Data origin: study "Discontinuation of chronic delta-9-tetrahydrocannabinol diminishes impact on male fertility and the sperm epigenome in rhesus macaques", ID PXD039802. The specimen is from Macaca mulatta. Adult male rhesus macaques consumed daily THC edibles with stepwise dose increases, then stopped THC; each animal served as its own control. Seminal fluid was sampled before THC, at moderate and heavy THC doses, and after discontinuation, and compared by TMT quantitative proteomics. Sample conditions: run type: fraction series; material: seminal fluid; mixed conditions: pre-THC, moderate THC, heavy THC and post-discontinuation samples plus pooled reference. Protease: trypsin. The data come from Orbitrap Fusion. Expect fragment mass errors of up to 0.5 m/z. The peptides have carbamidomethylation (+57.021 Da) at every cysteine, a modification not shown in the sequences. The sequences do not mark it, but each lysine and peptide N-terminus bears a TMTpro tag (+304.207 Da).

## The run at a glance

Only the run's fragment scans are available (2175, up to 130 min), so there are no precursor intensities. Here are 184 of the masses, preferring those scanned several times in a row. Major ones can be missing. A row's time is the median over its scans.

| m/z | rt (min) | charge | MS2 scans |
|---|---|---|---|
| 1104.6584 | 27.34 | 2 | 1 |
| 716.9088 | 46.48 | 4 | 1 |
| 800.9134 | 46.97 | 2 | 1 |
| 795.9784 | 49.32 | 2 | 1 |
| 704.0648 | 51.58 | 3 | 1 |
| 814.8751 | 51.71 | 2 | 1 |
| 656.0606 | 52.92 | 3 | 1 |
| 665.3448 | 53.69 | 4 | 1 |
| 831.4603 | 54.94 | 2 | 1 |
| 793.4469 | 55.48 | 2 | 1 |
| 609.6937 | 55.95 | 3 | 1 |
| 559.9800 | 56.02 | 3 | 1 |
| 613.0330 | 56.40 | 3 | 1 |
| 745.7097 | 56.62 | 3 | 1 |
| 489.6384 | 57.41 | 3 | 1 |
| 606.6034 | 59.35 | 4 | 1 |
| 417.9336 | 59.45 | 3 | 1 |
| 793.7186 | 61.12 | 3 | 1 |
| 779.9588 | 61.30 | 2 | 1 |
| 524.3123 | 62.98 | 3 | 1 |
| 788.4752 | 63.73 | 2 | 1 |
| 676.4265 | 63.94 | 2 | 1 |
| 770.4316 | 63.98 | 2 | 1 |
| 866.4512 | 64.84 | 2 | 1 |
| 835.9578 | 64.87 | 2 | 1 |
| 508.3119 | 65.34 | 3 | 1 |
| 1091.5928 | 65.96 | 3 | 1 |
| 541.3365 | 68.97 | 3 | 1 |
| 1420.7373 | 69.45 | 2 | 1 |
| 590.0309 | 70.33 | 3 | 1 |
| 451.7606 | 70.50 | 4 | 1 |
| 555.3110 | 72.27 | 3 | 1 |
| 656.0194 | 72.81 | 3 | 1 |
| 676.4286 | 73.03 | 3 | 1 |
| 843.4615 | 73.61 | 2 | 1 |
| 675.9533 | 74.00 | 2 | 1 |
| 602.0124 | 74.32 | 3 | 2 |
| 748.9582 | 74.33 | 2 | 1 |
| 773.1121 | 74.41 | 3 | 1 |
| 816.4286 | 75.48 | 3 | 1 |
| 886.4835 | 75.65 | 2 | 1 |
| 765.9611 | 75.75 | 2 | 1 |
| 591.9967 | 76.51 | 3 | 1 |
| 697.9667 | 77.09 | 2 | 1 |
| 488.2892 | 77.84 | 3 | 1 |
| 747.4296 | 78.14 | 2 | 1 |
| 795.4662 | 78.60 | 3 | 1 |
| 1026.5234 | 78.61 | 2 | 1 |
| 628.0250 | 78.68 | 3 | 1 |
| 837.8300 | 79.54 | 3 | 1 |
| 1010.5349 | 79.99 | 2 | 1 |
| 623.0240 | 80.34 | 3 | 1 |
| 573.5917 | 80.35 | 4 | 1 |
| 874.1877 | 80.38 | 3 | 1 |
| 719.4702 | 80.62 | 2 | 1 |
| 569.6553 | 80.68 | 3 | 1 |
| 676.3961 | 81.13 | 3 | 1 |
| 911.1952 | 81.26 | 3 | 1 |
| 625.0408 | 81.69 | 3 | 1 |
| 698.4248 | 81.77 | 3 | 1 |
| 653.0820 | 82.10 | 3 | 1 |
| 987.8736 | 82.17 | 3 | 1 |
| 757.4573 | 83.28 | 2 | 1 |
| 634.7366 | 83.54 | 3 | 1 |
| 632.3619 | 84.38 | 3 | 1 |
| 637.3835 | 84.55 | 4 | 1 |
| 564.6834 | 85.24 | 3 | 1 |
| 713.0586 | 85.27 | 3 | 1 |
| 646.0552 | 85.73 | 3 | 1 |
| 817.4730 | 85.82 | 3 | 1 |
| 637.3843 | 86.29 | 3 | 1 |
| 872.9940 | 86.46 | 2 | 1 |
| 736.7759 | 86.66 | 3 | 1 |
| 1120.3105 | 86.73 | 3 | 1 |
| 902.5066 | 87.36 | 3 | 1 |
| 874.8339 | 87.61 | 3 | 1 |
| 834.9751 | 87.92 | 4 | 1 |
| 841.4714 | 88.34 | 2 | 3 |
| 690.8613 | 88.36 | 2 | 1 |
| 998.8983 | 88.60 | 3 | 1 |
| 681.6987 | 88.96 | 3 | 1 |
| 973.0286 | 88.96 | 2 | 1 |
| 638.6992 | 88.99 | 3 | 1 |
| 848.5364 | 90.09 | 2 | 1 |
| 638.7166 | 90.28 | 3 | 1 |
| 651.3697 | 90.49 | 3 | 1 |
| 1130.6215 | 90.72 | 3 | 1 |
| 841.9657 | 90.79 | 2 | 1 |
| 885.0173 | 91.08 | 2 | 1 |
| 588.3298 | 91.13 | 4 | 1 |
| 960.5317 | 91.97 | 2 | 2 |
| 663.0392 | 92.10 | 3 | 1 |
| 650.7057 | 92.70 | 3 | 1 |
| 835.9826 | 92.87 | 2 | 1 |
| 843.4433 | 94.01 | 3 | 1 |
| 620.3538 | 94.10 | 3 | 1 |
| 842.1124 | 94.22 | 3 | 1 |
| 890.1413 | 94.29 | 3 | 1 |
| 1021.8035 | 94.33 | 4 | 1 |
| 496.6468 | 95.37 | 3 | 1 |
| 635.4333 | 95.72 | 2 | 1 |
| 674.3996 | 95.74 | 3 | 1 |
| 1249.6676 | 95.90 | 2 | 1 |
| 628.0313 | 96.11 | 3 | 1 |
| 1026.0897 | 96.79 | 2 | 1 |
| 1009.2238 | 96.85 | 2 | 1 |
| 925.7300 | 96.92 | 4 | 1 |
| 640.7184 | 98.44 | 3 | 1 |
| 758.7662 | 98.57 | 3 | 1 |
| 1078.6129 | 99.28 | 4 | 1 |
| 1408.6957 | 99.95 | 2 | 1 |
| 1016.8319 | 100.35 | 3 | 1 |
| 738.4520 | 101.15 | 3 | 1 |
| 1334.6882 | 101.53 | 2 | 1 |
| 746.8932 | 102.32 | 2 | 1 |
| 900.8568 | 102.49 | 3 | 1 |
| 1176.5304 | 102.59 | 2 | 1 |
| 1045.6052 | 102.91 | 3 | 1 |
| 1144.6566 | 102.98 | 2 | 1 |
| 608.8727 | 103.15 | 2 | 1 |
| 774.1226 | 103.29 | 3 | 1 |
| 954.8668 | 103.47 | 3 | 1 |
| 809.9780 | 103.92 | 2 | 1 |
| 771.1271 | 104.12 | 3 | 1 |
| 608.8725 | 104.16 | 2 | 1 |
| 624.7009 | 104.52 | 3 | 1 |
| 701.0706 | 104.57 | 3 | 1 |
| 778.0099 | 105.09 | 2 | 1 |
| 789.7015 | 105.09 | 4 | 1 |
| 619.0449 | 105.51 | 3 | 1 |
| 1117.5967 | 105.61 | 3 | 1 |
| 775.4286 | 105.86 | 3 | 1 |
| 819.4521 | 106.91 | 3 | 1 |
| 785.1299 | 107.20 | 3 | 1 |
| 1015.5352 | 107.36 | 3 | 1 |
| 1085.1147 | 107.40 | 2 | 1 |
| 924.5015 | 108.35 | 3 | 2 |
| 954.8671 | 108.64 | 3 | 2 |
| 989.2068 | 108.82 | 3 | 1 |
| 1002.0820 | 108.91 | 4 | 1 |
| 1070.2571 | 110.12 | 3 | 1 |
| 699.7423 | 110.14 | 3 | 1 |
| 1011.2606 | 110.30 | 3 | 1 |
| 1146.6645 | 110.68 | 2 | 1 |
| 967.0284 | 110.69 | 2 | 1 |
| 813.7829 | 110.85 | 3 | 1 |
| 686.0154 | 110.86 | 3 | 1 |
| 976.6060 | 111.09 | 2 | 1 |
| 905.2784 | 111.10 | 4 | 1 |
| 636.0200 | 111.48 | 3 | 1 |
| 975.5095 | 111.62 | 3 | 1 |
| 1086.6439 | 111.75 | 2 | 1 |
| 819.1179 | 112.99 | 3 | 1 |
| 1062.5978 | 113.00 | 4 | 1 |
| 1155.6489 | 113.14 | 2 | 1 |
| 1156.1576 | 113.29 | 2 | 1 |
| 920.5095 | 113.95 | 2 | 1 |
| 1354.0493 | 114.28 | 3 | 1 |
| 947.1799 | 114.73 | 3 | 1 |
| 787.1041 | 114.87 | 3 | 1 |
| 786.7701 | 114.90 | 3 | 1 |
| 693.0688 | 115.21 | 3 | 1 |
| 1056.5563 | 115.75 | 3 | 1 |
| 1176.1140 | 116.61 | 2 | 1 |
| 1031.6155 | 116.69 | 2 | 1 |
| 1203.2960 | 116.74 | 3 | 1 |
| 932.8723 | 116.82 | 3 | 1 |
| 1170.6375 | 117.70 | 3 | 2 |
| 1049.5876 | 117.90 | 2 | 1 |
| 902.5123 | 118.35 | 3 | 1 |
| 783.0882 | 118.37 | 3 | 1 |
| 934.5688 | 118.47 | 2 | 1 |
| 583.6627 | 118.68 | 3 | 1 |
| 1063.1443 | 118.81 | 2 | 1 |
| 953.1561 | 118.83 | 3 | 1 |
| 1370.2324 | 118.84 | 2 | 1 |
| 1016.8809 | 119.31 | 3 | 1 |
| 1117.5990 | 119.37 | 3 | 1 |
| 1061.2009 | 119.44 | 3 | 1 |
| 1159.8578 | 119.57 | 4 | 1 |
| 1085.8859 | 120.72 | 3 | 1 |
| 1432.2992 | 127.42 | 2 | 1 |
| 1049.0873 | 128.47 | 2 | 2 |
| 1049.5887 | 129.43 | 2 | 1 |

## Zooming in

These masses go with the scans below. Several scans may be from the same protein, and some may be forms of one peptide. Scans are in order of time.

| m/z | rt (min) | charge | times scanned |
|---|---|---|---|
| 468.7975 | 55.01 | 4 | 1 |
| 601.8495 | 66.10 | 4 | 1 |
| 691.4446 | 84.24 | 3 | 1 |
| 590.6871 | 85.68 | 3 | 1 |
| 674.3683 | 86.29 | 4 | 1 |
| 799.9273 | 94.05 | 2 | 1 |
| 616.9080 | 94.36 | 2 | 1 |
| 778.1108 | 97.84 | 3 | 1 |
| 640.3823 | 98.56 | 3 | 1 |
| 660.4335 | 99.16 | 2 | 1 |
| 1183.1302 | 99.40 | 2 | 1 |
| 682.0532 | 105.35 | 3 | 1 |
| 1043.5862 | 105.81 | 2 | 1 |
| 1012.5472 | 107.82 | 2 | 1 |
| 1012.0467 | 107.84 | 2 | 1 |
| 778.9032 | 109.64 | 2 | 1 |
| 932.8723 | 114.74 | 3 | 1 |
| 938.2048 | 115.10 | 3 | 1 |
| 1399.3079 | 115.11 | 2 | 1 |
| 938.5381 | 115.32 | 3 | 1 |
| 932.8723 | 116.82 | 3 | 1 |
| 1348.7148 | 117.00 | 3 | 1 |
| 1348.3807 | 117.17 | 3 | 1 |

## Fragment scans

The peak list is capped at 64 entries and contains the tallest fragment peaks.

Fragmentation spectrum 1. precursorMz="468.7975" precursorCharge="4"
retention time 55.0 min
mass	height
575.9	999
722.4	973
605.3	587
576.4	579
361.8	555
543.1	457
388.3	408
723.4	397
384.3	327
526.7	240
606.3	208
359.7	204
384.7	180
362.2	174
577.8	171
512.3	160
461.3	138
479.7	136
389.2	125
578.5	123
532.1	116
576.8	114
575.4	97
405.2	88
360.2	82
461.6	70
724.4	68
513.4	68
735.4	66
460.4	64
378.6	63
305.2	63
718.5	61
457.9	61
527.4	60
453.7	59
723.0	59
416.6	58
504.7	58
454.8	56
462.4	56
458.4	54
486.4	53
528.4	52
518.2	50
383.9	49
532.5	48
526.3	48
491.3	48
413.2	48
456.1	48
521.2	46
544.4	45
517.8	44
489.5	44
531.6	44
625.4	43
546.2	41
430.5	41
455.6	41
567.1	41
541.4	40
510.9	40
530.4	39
Rank 1: SVNIKPLVTHR 99%
Identified fragments: 361.8: y6^2, 413.2: y3, 491.3: b2, 512.3: y4, 513.4: y4 M+1, 575.9: b5^2, 577.8: y7^2, 605.3: b3, 606.3: b3 M+1, 718.5: b4, 722.4: y6

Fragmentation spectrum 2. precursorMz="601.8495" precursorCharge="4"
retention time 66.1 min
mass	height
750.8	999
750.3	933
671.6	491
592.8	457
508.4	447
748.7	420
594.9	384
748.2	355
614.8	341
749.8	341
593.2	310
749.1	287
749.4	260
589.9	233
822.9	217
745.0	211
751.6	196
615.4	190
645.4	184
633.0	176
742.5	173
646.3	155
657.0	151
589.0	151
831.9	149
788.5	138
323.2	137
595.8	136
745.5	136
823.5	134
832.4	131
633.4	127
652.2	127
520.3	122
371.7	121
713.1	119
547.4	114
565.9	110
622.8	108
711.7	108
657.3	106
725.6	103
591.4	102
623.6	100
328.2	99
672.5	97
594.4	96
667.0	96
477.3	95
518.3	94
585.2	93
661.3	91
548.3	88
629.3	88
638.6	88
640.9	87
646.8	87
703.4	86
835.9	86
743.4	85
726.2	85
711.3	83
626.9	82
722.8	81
Rank 1: SKEFQLFSSPHGK 99%
Identified fragments: 508.4: y2, 589.0: y8^2, 614.8: b5^2, 645.4: y3, 671.6: b6^2, 742.5: y4, 743.4: y4 M+1, 745.0: b7^2, 788.5: b8^2, 831.9: b9^2

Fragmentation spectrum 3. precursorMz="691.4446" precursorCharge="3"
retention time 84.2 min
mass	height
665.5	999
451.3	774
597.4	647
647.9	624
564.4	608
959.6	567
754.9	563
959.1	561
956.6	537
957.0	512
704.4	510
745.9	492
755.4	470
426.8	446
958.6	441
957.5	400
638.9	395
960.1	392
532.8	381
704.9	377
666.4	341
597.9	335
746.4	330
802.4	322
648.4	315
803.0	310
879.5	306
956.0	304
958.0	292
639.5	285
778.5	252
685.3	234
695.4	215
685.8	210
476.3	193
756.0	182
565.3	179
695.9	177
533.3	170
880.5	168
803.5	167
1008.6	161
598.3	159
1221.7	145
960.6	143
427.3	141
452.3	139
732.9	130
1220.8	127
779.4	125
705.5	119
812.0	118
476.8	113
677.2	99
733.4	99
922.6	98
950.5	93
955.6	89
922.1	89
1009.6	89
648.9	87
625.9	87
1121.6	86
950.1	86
Rank 1: KDVLETLTIK 99%
Identified fragments: 426.8: b2^2, 451.3: y1, 452.3: y1 M+1, 476.3: b3^2, 532.8: b4^2, 564.4: y2, 565.3: y2 M+1, 597.4: b5^2, 647.9: b6^2, 665.5: y3, 666.4: y3 M+1, 685.8: precursor-18^3, 695.4: b7-18^2, 704.4: b7^2, 754.9: b8^2, 778.5: y4, 779.4: y4 M+1, 812.0: b9^2, 879.5: y5, 880.5: y5 M+1, 1008.6: y6, 1009.6: y6 M+1, 1121.6: y7, 1220.8: y8

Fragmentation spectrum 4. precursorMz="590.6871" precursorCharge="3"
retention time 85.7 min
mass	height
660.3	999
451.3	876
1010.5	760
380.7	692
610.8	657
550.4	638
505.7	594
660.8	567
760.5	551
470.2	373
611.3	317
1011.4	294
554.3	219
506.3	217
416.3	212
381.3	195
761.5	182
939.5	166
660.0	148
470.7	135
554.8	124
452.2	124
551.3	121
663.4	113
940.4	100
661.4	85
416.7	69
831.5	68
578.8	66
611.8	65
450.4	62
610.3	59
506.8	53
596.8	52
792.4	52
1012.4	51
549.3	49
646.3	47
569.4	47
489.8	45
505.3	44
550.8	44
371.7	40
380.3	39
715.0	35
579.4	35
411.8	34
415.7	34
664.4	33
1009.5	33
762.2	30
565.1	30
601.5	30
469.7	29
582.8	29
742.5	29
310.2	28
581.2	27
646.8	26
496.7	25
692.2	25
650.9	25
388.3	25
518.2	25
Rank 1: ITSWM(ox)APIVK 99%
Identified fragments: 380.7: y4^2, 416.3: y5^2, 451.3: y1, 452.2: y1 M+1, 470.2: b5^2, 489.8: y6^2, 505.7: b6^2, 550.4: y2, 554.3: b7^2, 582.8: y7^2, 610.8: b8^2, 660.3: b9^2, 663.4: y3, 664.4: y3 M+1, 742.5: y4-18, 760.5: y4, 761.5: y4 M+1, 792.4: b4, 831.5: y5, 939.5: b5, 940.4: b5 M+1, 1010.5: b6, 1011.4: b6 M+1

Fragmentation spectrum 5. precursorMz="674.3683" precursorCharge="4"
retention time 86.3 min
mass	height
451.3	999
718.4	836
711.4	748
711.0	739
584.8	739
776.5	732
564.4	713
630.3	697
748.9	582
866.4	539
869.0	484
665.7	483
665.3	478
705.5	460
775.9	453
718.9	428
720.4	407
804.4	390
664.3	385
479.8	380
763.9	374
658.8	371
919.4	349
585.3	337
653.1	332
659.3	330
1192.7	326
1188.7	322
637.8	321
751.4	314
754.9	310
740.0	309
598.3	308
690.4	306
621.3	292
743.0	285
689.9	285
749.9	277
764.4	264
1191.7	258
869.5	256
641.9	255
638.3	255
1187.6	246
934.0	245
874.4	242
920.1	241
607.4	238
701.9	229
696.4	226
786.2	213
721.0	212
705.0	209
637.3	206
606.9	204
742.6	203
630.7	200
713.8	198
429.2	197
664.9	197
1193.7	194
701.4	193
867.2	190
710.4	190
Rank 1: MGNLHTWDGPLPPSWHIK 99%
Identified fragments: 429.2: b5^2, 451.3: y1, 479.8: b6^2 or y10^3, 564.4: y2, 607.4: b3, 630.3: b8^2, 658.8: b9^2, 690.4: y9^2, 701.4: y3, 718.4: y10^2, 720.4: b4, 748.9: b17^3, 763.9: b11^2, 775.9: y11^2, 869.0: y12^2, 919.4: y13^2

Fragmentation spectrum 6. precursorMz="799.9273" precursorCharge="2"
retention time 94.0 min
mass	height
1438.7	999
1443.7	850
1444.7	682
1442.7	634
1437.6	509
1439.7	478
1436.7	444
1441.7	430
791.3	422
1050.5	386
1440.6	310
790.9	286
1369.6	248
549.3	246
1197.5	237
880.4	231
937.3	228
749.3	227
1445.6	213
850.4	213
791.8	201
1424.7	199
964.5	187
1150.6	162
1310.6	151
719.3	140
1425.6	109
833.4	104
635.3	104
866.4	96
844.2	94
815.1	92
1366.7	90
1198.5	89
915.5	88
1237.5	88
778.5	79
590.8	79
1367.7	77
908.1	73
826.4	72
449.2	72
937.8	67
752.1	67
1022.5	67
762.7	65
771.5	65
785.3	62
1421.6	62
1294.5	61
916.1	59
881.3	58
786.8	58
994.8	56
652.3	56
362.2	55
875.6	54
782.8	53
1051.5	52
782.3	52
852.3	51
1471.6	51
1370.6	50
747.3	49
Rank 1: GSWNMGIFLNR 99%
Identified fragments: 362.2: b1, 449.2: b2, 549.3: y4, 635.3: b3, 719.3: y6, 749.3: b4, 791.3: precursor-18^2, 833.4: y7-17, 850.4: y7, 852.3: a5, 880.4: b5, 881.3: b5 M+1, 937.3: b6, 964.5: y8, 1022.5: a7, 1050.5: b7, 1051.5: b7 M+1, 1150.6: y9, 1197.5: b8, 1198.5: b8 M+1, 1237.5: y10, 1310.6: b9, 1424.7: b10, 1425.6: b10 M+1

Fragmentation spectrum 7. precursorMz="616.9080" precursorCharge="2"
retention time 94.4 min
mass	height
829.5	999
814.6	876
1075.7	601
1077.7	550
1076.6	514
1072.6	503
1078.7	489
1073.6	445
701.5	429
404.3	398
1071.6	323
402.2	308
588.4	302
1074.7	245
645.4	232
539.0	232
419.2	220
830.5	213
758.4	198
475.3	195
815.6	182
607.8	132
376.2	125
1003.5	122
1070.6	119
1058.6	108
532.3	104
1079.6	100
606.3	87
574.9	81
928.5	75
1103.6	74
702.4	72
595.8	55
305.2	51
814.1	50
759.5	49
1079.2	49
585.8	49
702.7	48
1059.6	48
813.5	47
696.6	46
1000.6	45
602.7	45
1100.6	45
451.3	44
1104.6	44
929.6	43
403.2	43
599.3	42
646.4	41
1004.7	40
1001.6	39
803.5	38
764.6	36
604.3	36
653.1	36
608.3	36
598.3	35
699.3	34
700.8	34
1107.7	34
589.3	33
Rank 1: VAIIIPFR 98%
Identified fragments: 305.2: y2-17, 376.2: a1, 402.2: y3-17, 403.2: y3-17 M+1, 404.3: b1, 419.2: y3, 475.3: b2, 532.3: y4, 588.4: b3, 589.3: b3 M+1, 607.8: precursor-18^2, 645.4: y5, 646.4: y5 M+1, 701.5: b4, 702.4: b4 M+1, 758.4: y6, 759.5: y6 M+1, 814.6: b5, 815.6: b5 M+1, 829.5: y7, 830.5: y7 M+1, 1058.6: b7, 1059.6: b7 M+1

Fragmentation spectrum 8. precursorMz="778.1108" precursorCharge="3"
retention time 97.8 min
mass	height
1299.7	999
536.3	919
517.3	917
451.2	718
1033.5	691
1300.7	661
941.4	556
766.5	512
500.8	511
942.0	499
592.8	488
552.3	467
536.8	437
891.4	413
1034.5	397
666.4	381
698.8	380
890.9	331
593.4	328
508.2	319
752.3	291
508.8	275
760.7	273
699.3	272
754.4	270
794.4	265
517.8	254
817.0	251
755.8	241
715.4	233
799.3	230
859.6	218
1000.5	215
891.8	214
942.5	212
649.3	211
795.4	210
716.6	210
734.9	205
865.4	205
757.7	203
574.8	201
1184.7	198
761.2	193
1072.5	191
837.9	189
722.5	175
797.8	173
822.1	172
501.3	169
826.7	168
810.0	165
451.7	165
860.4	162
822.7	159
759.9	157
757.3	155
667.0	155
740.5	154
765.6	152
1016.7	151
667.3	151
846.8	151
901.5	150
Rank 1: EIPAWVALDPAAQNTK 99%
Identified fragments: 451.2: y1, 517.3: y7^2, 552.3: y2, 574.8: y8^2, 592.8: b8^2, 649.3: y3-17, 666.4: y3, 667.0: y10^2, 698.8: b10^2, 715.4: b4, 734.9: b11^2, 794.4: y4, 865.4: y5, 891.4: b14^2, 901.5: b5, 941.4: b15^2, 1000.5: b6, 1033.5: y7, 1034.5: y7 M+1, 1184.7: b8, 1299.7: b9, 1300.7: b9 M+1

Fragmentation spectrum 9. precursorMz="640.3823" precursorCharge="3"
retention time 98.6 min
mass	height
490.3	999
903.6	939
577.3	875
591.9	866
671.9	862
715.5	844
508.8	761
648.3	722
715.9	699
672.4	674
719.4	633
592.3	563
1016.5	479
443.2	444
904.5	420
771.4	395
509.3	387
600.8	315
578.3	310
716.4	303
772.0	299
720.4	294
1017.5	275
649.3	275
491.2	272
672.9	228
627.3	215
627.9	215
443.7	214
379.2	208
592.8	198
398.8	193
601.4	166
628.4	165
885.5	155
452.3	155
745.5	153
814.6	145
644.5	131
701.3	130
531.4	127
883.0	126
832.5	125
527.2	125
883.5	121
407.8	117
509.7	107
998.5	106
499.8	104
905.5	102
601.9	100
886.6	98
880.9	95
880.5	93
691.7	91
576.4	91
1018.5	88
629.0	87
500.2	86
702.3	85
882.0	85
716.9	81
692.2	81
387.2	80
Rank 1: LLLTSAPSLAASPAFR 99%
Identified fragments: 490.3: y4, 491.2: y4 M+1, 508.8: y10^2, 531.4: b2, 577.3: y5, 578.3: y5 M+1, 591.9: b9-18^2, 600.8: b9^2, 644.5: b3, 648.3: y6, 649.3: y6 M+1, 671.9: b11^2, 701.3: y7-18, 715.5: b12^2, 719.4: y7, 720.4: y7 M+1, 745.5: b4, 814.6: b5-18, 832.5: y8 or b5, 903.6: b6, 904.5: b6 M+1, 1016.5: y10, 1017.5: y10 M+1

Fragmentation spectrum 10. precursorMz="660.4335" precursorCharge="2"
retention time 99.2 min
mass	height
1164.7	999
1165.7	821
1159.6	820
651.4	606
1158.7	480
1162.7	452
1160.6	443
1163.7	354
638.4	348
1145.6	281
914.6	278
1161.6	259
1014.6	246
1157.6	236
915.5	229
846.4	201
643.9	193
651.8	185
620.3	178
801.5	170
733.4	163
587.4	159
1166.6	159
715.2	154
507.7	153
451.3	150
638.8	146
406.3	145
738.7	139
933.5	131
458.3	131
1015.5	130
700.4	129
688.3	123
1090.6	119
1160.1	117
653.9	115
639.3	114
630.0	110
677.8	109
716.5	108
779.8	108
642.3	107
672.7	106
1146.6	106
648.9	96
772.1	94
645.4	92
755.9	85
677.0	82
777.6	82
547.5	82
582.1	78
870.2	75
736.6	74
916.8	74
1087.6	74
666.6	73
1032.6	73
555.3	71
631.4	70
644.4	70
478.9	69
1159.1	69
Rank 1: TLTLLSVLR 99%
Identified fragments: 406.3: b1, 587.4: y5, 620.3: b3, 651.4: precursor-18^2, 700.4: y6, 733.4: b4, 801.5: y7, 846.4: b5, 914.6: y8, 933.5: b6, 1014.6: b7-18, 1015.5: b7-18 M+1, 1032.6: b7, 1145.6: b8, 1146.6: b8 M+1

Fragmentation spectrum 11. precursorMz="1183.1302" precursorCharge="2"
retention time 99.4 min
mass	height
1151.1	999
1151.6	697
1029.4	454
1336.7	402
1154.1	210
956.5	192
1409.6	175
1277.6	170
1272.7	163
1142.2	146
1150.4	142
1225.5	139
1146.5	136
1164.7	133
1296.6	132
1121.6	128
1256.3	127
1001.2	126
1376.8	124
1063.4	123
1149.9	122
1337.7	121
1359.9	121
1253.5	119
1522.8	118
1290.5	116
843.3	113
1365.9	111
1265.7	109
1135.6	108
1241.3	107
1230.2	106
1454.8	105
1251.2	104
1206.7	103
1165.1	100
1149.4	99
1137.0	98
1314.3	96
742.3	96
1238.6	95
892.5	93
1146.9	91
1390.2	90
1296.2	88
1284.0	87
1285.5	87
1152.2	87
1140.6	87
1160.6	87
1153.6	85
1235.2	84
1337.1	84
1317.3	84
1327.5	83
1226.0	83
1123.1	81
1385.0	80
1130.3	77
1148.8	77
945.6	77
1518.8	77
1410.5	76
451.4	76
Rank 1: YCNTWPVAISM(ox)LASK 99%
Identified fragments: 451.4: y1, 742.3: b3, 843.3: b4, 956.5: y6, 1029.4: b5, 1140.6: y8, 1225.5: b7, 1296.6: b8, 1336.7: y10, 1409.6: b9, 1410.5: b9 M+1, 1522.8: y11

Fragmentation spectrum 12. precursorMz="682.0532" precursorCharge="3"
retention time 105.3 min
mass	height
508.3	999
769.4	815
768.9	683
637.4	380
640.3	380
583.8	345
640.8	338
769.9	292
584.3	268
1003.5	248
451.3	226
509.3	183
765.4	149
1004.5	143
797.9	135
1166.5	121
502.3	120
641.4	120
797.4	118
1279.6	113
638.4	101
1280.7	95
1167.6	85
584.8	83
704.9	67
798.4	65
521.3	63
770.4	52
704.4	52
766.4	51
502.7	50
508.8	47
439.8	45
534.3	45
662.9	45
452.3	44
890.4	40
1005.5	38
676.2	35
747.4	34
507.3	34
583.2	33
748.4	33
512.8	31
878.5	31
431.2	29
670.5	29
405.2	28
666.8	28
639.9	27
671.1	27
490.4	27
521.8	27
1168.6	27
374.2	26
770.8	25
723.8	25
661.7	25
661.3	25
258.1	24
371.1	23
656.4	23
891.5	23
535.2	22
Rank 1: YQFFIYLQEGK 99%
Identified fragments: 439.8: y5^2, 451.3: y1, 452.3: y1 M+1, 490.4: y2-18, 502.3: b5^2, 508.3: y2, 521.3: y6^2, 583.8: b6^2, 637.4: y3, 638.4: y3 M+1, 640.3: b7^2, 704.4: b8^2, 747.4: y4-18, 765.4: y4, 766.4: y4 M+1, 769.4: b9^2, 797.9: b10^2, 878.5: y5, 890.4: b4, 891.5: b4 M+1, 1003.5: b5, 1004.5: b5 M+1, 1166.5: b6, 1167.6: b6 M+1, 1279.6: b7, 1280.7: b7 M+1

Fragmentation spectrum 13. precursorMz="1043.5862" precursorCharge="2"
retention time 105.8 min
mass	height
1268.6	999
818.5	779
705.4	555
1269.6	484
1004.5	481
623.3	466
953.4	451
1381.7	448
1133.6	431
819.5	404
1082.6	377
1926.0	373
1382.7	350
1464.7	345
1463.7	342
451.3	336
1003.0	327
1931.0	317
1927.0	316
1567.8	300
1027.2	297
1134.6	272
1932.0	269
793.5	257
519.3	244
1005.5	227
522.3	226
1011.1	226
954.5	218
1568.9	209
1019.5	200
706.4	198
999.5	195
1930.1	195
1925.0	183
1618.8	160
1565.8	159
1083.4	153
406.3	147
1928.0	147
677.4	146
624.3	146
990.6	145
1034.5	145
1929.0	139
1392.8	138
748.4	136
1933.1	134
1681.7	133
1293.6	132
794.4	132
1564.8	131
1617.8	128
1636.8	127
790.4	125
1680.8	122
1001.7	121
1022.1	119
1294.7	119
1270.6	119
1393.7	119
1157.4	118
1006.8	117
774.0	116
Rank 1: TLWIWECGITAK 99%
Identified fragments: 406.3: b1, 451.3: y1, 519.3: b2, 522.3: y2, 623.3: y3, 624.3: y3 M+1, 677.4: a3, 705.4: b3, 706.4: b3 M+1, 790.4: a4, 793.5: y5, 794.4: y5 M+1, 818.5: b4, 819.5: b4 M+1, 953.4: y6, 954.5: y6 M+1, 1004.5: b5, 1005.5: b5 M+1, 1034.5: precursor-18^2, 1082.6: y7, 1083.4: y7 M+1, 1133.6: b6, 1134.6: b6 M+1, 1268.6: y8, 1269.6: y8 M+1, 1293.6: b7, 1294.7: b7 M+1, 1381.7: y9, 1382.7: y9 M+1, 1463.7: b9, 1464.7: b9 M+1, 1564.8: b10, 1565.8: b10 M+1, 1567.8: y10, 1568.9: y10 M+1, 1617.8: b11-18, 1680.8: y11, 1681.7: y11 M+1

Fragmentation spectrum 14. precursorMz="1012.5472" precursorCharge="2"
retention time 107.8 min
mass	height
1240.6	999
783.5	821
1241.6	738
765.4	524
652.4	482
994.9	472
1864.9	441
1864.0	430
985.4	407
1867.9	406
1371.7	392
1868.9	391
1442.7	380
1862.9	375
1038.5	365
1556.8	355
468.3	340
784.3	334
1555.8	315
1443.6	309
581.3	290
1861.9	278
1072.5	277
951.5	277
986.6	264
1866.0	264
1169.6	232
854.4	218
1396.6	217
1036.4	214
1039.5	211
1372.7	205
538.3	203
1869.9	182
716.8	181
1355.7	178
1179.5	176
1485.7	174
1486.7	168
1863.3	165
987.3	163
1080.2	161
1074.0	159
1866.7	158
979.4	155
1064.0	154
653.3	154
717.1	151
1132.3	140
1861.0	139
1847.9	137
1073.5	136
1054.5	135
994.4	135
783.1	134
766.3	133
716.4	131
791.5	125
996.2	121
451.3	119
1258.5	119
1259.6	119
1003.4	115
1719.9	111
Rank 1: YISDAMSWLNSK isolated at M+1 99%
Identified fragments: 451.3: y1, 468.3: b1, 538.3: y2, 581.3: b2, 652.4: y3, 653.3: y3 M+1, 765.4: y4, 766.3: y4 M+1, 783.5: b4, 784.3: b4 M+1, 854.4: b5, 951.5: y5, 985.4: b6, 986.6: b6 M+1, 1038.5: y6, 1039.5: y6 M+1, 1054.5: b7-18, 1072.5: b7, 1073.5: b7 M+1, 1169.6: y7, 1240.6: y8, 1241.6: y8 M+1, 1258.5: b8, 1259.6: b8 M+1, 1355.7: y9, 1371.7: b9, 1372.7: b9 M+1, 1442.7: y10, 1443.6: y10 M+1, 1485.7: b10, 1486.7: b10 M+1, 1555.8: y11, 1556.8: y11 M+1

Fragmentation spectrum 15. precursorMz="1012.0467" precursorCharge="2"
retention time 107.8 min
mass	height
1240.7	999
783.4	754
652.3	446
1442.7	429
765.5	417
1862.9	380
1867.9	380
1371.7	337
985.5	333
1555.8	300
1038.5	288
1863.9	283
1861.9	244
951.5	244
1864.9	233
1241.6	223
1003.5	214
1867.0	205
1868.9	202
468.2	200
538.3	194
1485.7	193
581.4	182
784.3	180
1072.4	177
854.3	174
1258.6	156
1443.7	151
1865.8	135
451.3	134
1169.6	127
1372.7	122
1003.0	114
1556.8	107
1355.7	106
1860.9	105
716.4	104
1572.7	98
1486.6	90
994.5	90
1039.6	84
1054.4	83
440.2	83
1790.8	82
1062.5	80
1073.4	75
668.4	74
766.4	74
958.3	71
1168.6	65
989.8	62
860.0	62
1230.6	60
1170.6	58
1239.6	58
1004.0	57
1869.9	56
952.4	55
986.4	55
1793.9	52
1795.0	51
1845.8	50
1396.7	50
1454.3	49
Rank 1: YISDAMSWLNSK 99%
Identified fragments: 440.2: a1, 451.3: y1, 468.2: b1, 538.3: y2, 581.4: b2, 652.3: y3, 668.4: b3, 765.5: y4, 783.4: b4, 784.3: b4 M+1, 854.3: b5, 951.5: y5, 952.4: y5 M+1, 985.5: b6, 986.4: b6 M+1, 1003.0: precursor-18^2, 1038.5: y6, 1039.6: y6 M+1, 1054.4: b7-18, 1072.4: b7, 1073.4: b7 M+1, 1169.6: y7, 1170.6: y7 M+1, 1230.6: a8, 1240.7: y8, 1241.6: y8 M+1, 1258.6: b8, 1355.7: y9, 1371.7: b9, 1372.7: b9 M+1, 1442.7: y10, 1443.7: y10 M+1, 1485.7: b10, 1486.6: b10 M+1, 1555.8: y11, 1556.8: y11 M+1, 1572.7: b11

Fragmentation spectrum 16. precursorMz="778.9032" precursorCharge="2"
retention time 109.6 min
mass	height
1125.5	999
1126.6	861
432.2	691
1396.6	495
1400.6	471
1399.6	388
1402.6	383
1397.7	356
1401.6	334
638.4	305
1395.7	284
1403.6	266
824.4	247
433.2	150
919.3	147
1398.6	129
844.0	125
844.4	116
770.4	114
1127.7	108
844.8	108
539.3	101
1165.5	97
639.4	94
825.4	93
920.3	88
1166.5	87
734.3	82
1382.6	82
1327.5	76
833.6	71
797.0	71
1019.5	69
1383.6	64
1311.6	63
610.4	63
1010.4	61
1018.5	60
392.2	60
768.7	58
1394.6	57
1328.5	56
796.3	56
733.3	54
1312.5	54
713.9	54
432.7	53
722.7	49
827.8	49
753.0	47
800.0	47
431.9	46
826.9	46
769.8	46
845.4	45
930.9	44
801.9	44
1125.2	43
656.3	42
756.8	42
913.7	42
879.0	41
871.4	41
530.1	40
Rank 1: SFVWWDWAR 99%
Identified fragments: 392.2: b1, 432.2: y3, 530.1: y4-17, 539.3: b2, 610.4: a3, 638.4: b3, 639.4: b3 M+1, 733.3: y5, 824.4: b4, 825.4: b4 M+1, 919.3: y6, 920.3: y6 M+1, 1010.4: b5, 1018.5: y7, 1125.5: b6, 1126.6: b6 M+1, 1165.5: y8, 1166.5: y8 M+1, 1311.6: b7, 1312.5: b7 M+1, 1382.6: b8, 1383.6: b8 M+1

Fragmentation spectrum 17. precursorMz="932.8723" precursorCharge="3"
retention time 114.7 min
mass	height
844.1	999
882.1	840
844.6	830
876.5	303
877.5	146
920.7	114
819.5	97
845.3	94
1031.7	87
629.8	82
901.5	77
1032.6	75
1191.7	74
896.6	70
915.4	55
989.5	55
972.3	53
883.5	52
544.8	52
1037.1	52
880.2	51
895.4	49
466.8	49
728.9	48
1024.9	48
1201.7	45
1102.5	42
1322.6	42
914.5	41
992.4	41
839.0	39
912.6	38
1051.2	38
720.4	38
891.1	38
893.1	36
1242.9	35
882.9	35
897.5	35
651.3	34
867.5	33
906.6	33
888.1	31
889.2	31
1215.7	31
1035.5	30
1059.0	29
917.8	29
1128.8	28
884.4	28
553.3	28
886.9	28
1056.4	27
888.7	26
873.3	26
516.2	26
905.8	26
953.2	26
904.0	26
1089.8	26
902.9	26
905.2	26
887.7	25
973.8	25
Rank 1: SGGTLVLVGLGSEMTTIPLLHAAVR 90%
Identified fragments: 553.3: y5, 629.8: b11^2, 720.4: b5, 819.5: b6, 876.5: y8, 877.5: y8 M+1, 883.5: y17^2, 914.5: b7-18, 1031.7: b8, 1191.7: y11, 1201.7: b10

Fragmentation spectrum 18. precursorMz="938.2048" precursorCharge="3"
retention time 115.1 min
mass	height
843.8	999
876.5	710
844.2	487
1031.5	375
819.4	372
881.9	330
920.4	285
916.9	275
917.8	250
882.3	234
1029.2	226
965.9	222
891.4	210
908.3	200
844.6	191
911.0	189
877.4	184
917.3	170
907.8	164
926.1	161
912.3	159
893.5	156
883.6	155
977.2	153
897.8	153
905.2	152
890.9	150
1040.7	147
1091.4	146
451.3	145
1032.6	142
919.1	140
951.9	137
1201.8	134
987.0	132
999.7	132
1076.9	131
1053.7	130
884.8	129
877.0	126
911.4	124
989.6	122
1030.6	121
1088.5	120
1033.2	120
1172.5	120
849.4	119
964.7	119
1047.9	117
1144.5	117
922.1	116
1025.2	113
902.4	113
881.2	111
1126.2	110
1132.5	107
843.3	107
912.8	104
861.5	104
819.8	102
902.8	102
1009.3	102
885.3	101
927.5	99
Relative to scan 17, the neutral mass is about 16.00 Da heavier. Shared peaks include that scan's b6, b8, b10 and y8. Moved by the same mass, divided by the ion's charge: that scan's y17^2 to 891.4.
Rank 1: SGGTLVLVGLGSEM(ox)TTIPLLHAAVR 90%
Identified fragments: 819.4: b6, 876.5: y8, 891.4: y17^2, 989.6: y9, 1031.5: b8, 1032.6: b8 M+1, 1088.5: b9, 1201.8: b10

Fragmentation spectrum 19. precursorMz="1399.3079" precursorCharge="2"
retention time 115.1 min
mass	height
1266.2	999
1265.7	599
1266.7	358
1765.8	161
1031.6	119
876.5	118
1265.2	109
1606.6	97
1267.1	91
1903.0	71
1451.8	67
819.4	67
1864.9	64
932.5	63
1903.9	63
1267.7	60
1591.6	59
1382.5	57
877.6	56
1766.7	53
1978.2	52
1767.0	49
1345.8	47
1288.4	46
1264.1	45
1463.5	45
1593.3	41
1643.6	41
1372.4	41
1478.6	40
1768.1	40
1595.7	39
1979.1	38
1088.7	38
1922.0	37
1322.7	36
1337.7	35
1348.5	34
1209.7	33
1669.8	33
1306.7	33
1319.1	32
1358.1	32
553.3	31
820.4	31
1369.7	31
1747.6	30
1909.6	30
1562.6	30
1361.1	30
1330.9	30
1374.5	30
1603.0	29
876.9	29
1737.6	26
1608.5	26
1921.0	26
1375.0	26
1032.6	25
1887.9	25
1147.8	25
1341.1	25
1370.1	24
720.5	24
Rank 1: SGGTLVLVGLGSEMTTIPLLHAAVR isolated at M+1 90%
Identified fragments: 553.3: y5, 720.5: b5, 819.4: b6, 820.4: b6 M+1, 876.5: y8, 932.5: b7, 1031.6: b8, 1032.6: b8 M+1, 1088.7: b9, 1322.7: y12, 1345.8: b12, 1451.8: y13, 1595.7: y15, 1765.8: y17, 1766.7: y17 M+1, 1864.9: y18, 1903.0: b17-18, 1903.9: b17-18 M+1, 1921.0: b17, 1922.0: b17 M+1, 1978.2: y19, 1979.1: y19 M+1

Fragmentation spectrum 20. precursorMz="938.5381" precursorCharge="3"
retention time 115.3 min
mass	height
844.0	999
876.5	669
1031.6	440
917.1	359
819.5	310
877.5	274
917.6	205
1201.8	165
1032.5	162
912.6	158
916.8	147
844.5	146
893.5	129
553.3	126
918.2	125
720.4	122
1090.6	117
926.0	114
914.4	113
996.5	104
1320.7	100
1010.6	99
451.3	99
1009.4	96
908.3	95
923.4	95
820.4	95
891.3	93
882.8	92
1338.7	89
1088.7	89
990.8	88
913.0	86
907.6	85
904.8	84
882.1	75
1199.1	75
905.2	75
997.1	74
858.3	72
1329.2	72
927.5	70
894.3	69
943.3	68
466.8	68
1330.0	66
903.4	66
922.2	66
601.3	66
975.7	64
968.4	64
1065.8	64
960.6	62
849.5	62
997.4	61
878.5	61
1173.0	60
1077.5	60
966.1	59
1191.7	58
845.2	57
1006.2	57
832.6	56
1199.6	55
Rank 1: SGGTLVLVGLGSEM(ox)TTIPLLHAAVR isolated at M+1 90%
Identified fragments: 553.3: y5, 720.4: b5, 819.5: b6, 820.4: b6 M+1, 876.5: y8, 877.5: y8 M+1, 891.3: y17^2, 903.4: b16-18^2, 912.6: b16^2, 1031.6: b8, 1032.5: b8 M+1, 1088.7: b9, 1090.6: y10, 1191.7: y11, 1199.1: b21^2, 1201.8: b10, 1320.7: y12-18, 1338.7: y12

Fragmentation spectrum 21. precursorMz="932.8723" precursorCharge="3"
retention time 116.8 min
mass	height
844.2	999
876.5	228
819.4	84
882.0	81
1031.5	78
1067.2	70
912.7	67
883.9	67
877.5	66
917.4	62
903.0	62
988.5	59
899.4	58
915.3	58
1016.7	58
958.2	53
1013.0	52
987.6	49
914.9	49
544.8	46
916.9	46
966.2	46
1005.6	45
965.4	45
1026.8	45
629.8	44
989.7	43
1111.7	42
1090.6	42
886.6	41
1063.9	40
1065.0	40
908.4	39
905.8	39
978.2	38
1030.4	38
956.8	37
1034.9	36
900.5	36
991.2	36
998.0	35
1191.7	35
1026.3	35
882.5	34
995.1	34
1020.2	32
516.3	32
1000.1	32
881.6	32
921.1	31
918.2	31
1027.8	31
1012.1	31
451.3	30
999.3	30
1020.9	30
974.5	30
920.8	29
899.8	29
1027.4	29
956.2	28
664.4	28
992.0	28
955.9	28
The same precursor as scan 17, but 2 min later. Shared peaks include that scan's b6, b8, y8 and y11.
Rank 1: SGGTLVLVGLGSEMTTIPLLHAAVR 90%
Identified fragments: 819.4: b6, 876.5: y8, 877.5: y8 M+1, 1031.5: b8, 1090.6: y10, 1191.7: y11

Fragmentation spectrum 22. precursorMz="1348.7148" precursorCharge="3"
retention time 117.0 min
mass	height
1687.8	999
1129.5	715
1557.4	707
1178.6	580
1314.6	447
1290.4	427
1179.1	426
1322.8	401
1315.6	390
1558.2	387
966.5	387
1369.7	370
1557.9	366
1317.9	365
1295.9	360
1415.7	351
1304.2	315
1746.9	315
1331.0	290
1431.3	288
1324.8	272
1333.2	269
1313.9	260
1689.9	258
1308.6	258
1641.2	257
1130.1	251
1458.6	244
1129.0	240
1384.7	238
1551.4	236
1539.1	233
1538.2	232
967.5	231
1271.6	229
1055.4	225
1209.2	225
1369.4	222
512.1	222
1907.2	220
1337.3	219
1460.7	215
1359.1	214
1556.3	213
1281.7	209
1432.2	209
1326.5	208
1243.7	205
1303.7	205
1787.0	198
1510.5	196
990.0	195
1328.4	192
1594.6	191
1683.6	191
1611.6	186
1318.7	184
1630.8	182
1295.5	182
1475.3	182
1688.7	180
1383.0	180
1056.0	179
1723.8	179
Rank 1: LTKEEILENWNMFVGSQATNYGEDLTK isolated at M+1 90%
Identified fragments: 966.5: y6, 990.0: b11^2, 1055.4: b12^2, 1129.0: b13^2, 1129.5: y7, 1178.6: b14^2, 1209.2: y26^3, 1243.7: y8, 1295.5: y20-18^2, 1314.6: b17^2, 1322.8: b6, 1415.7: y10, 1538.2: y24-17^2 or y24-18^2, 1630.8: y12, 1687.8: y13, 1688.7: y13 M+1, 1689.9: b24^2, 1787.0: y14

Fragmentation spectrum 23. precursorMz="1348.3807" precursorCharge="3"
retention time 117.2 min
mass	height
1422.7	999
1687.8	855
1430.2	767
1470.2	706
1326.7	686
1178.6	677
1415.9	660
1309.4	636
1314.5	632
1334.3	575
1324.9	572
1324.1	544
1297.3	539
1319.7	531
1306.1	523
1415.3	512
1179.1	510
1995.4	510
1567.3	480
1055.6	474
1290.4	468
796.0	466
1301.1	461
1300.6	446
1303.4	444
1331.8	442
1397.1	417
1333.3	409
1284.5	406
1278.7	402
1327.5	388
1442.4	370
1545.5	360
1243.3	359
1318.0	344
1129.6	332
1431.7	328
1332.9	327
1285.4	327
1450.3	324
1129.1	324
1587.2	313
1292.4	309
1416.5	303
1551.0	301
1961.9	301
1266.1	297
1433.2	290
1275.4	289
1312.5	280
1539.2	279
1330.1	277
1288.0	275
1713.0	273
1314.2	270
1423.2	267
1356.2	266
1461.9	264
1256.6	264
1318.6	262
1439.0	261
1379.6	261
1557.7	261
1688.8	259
Rank 1: LTKEEILENWNMFVGSQATNYGEDLTK 90%
Identified fragments: 1055.6: b12^2, 1129.1: b13^2, 1129.6: y7, 1178.6: b14^2, 1314.5: b17^2, 1415.9: y10, 1539.2: b21^2, 1687.8: y13, 1688.8: y13 M+1

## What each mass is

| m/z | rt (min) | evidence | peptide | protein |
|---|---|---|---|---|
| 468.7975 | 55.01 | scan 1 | SVNIKPLVTHR | SORD |
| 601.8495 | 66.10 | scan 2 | SKEFQLFSSPHGK | Serotransferrin (F7DHR8) |
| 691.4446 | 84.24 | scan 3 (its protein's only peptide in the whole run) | KDVLETLTIK | CD9 (rests on one peptide) |
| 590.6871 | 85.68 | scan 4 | ITSWM(ox)APIVK | PEBP4 |
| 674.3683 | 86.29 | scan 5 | MGNLHTWDGPLPPSWHIK | NAGLU |
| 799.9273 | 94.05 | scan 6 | GSWNMGIFLNR | PEBP4 |
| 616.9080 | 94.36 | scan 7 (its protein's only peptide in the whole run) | VAIIIPFR | B4GALT1 (rests on one peptide) |
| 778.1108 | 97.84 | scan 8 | EIPAWVALDPAAQNTK | AZGP1 |
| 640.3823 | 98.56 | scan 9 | LLLTSAPSLAASPAFR | NAGLU |
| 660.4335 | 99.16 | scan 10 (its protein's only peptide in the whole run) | TLTLLSVLR | Ig-like domain-containing protein (G8F1L0) (rests on one peptide) |
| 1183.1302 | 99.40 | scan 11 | YCNTWPVAISM(ox)LASK | SORD |
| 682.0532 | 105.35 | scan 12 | YQFFIYLQEGK | PEBP4 |
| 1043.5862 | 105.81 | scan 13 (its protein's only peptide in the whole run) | TLWIWECGITAK | Ribonuclease inhibitor (F7CA88) (rests on one peptide) |
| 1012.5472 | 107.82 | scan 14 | YISDAMSWLNSK isolated at M+1 | HSPA4L |
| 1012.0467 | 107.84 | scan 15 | YISDAMSWLNSK | HSPA4L |
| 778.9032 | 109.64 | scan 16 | SFVWWDWAR | NAGLU |
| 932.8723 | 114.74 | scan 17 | SGGTLVLVGLGSEMTTIPLLHAAVR | SORD |
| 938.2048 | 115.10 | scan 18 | SGGTLVLVGLGSEM(ox)TTIPLLHAAVR | SORD |
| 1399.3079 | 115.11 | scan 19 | SGGTLVLVGLGSEMTTIPLLHAAVR isolated at M+1 | SORD |
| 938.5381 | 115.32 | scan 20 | SGGTLVLVGLGSEM(ox)TTIPLLHAAVR isolated at M+1 | SORD |
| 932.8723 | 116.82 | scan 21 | SGGTLVLVGLGSEMTTIPLLHAAVR | SORD |
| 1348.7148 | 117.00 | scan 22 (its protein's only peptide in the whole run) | LTKEEILENWNMFVGSQATNYGEDLTK isolated at M+1 | RCN1 (rests on one peptide) |
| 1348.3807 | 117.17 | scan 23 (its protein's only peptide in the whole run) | LTKEEILENWNMFVGSQATNYGEDLTK | RCN1 (rests on one peptide) |

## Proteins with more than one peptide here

- Scans 1, 11, 17, 18, 19, 20 and 21: 3 peptides of Sorbitol dehydrogenase (SORD, F6XVN0). These scans cover residues 266-290 and 300-325 of its 357 residues.
- Scans 4, 6 and 12: 3 peptides of Phosphatidylethanolamine binding protein 4 (PEBP4, F6S0N0). These scans cover residues 71-80, 150-160 and 173-183 of its 223 residues.
- Scans 5, 9 and 16: 3 peptides of Alpha-N-acetylglucosaminidase (NAGLU, A0A5F8AMJ9). These scans cover residues 141-149, 204-221 and 542-557 of its 743 residues.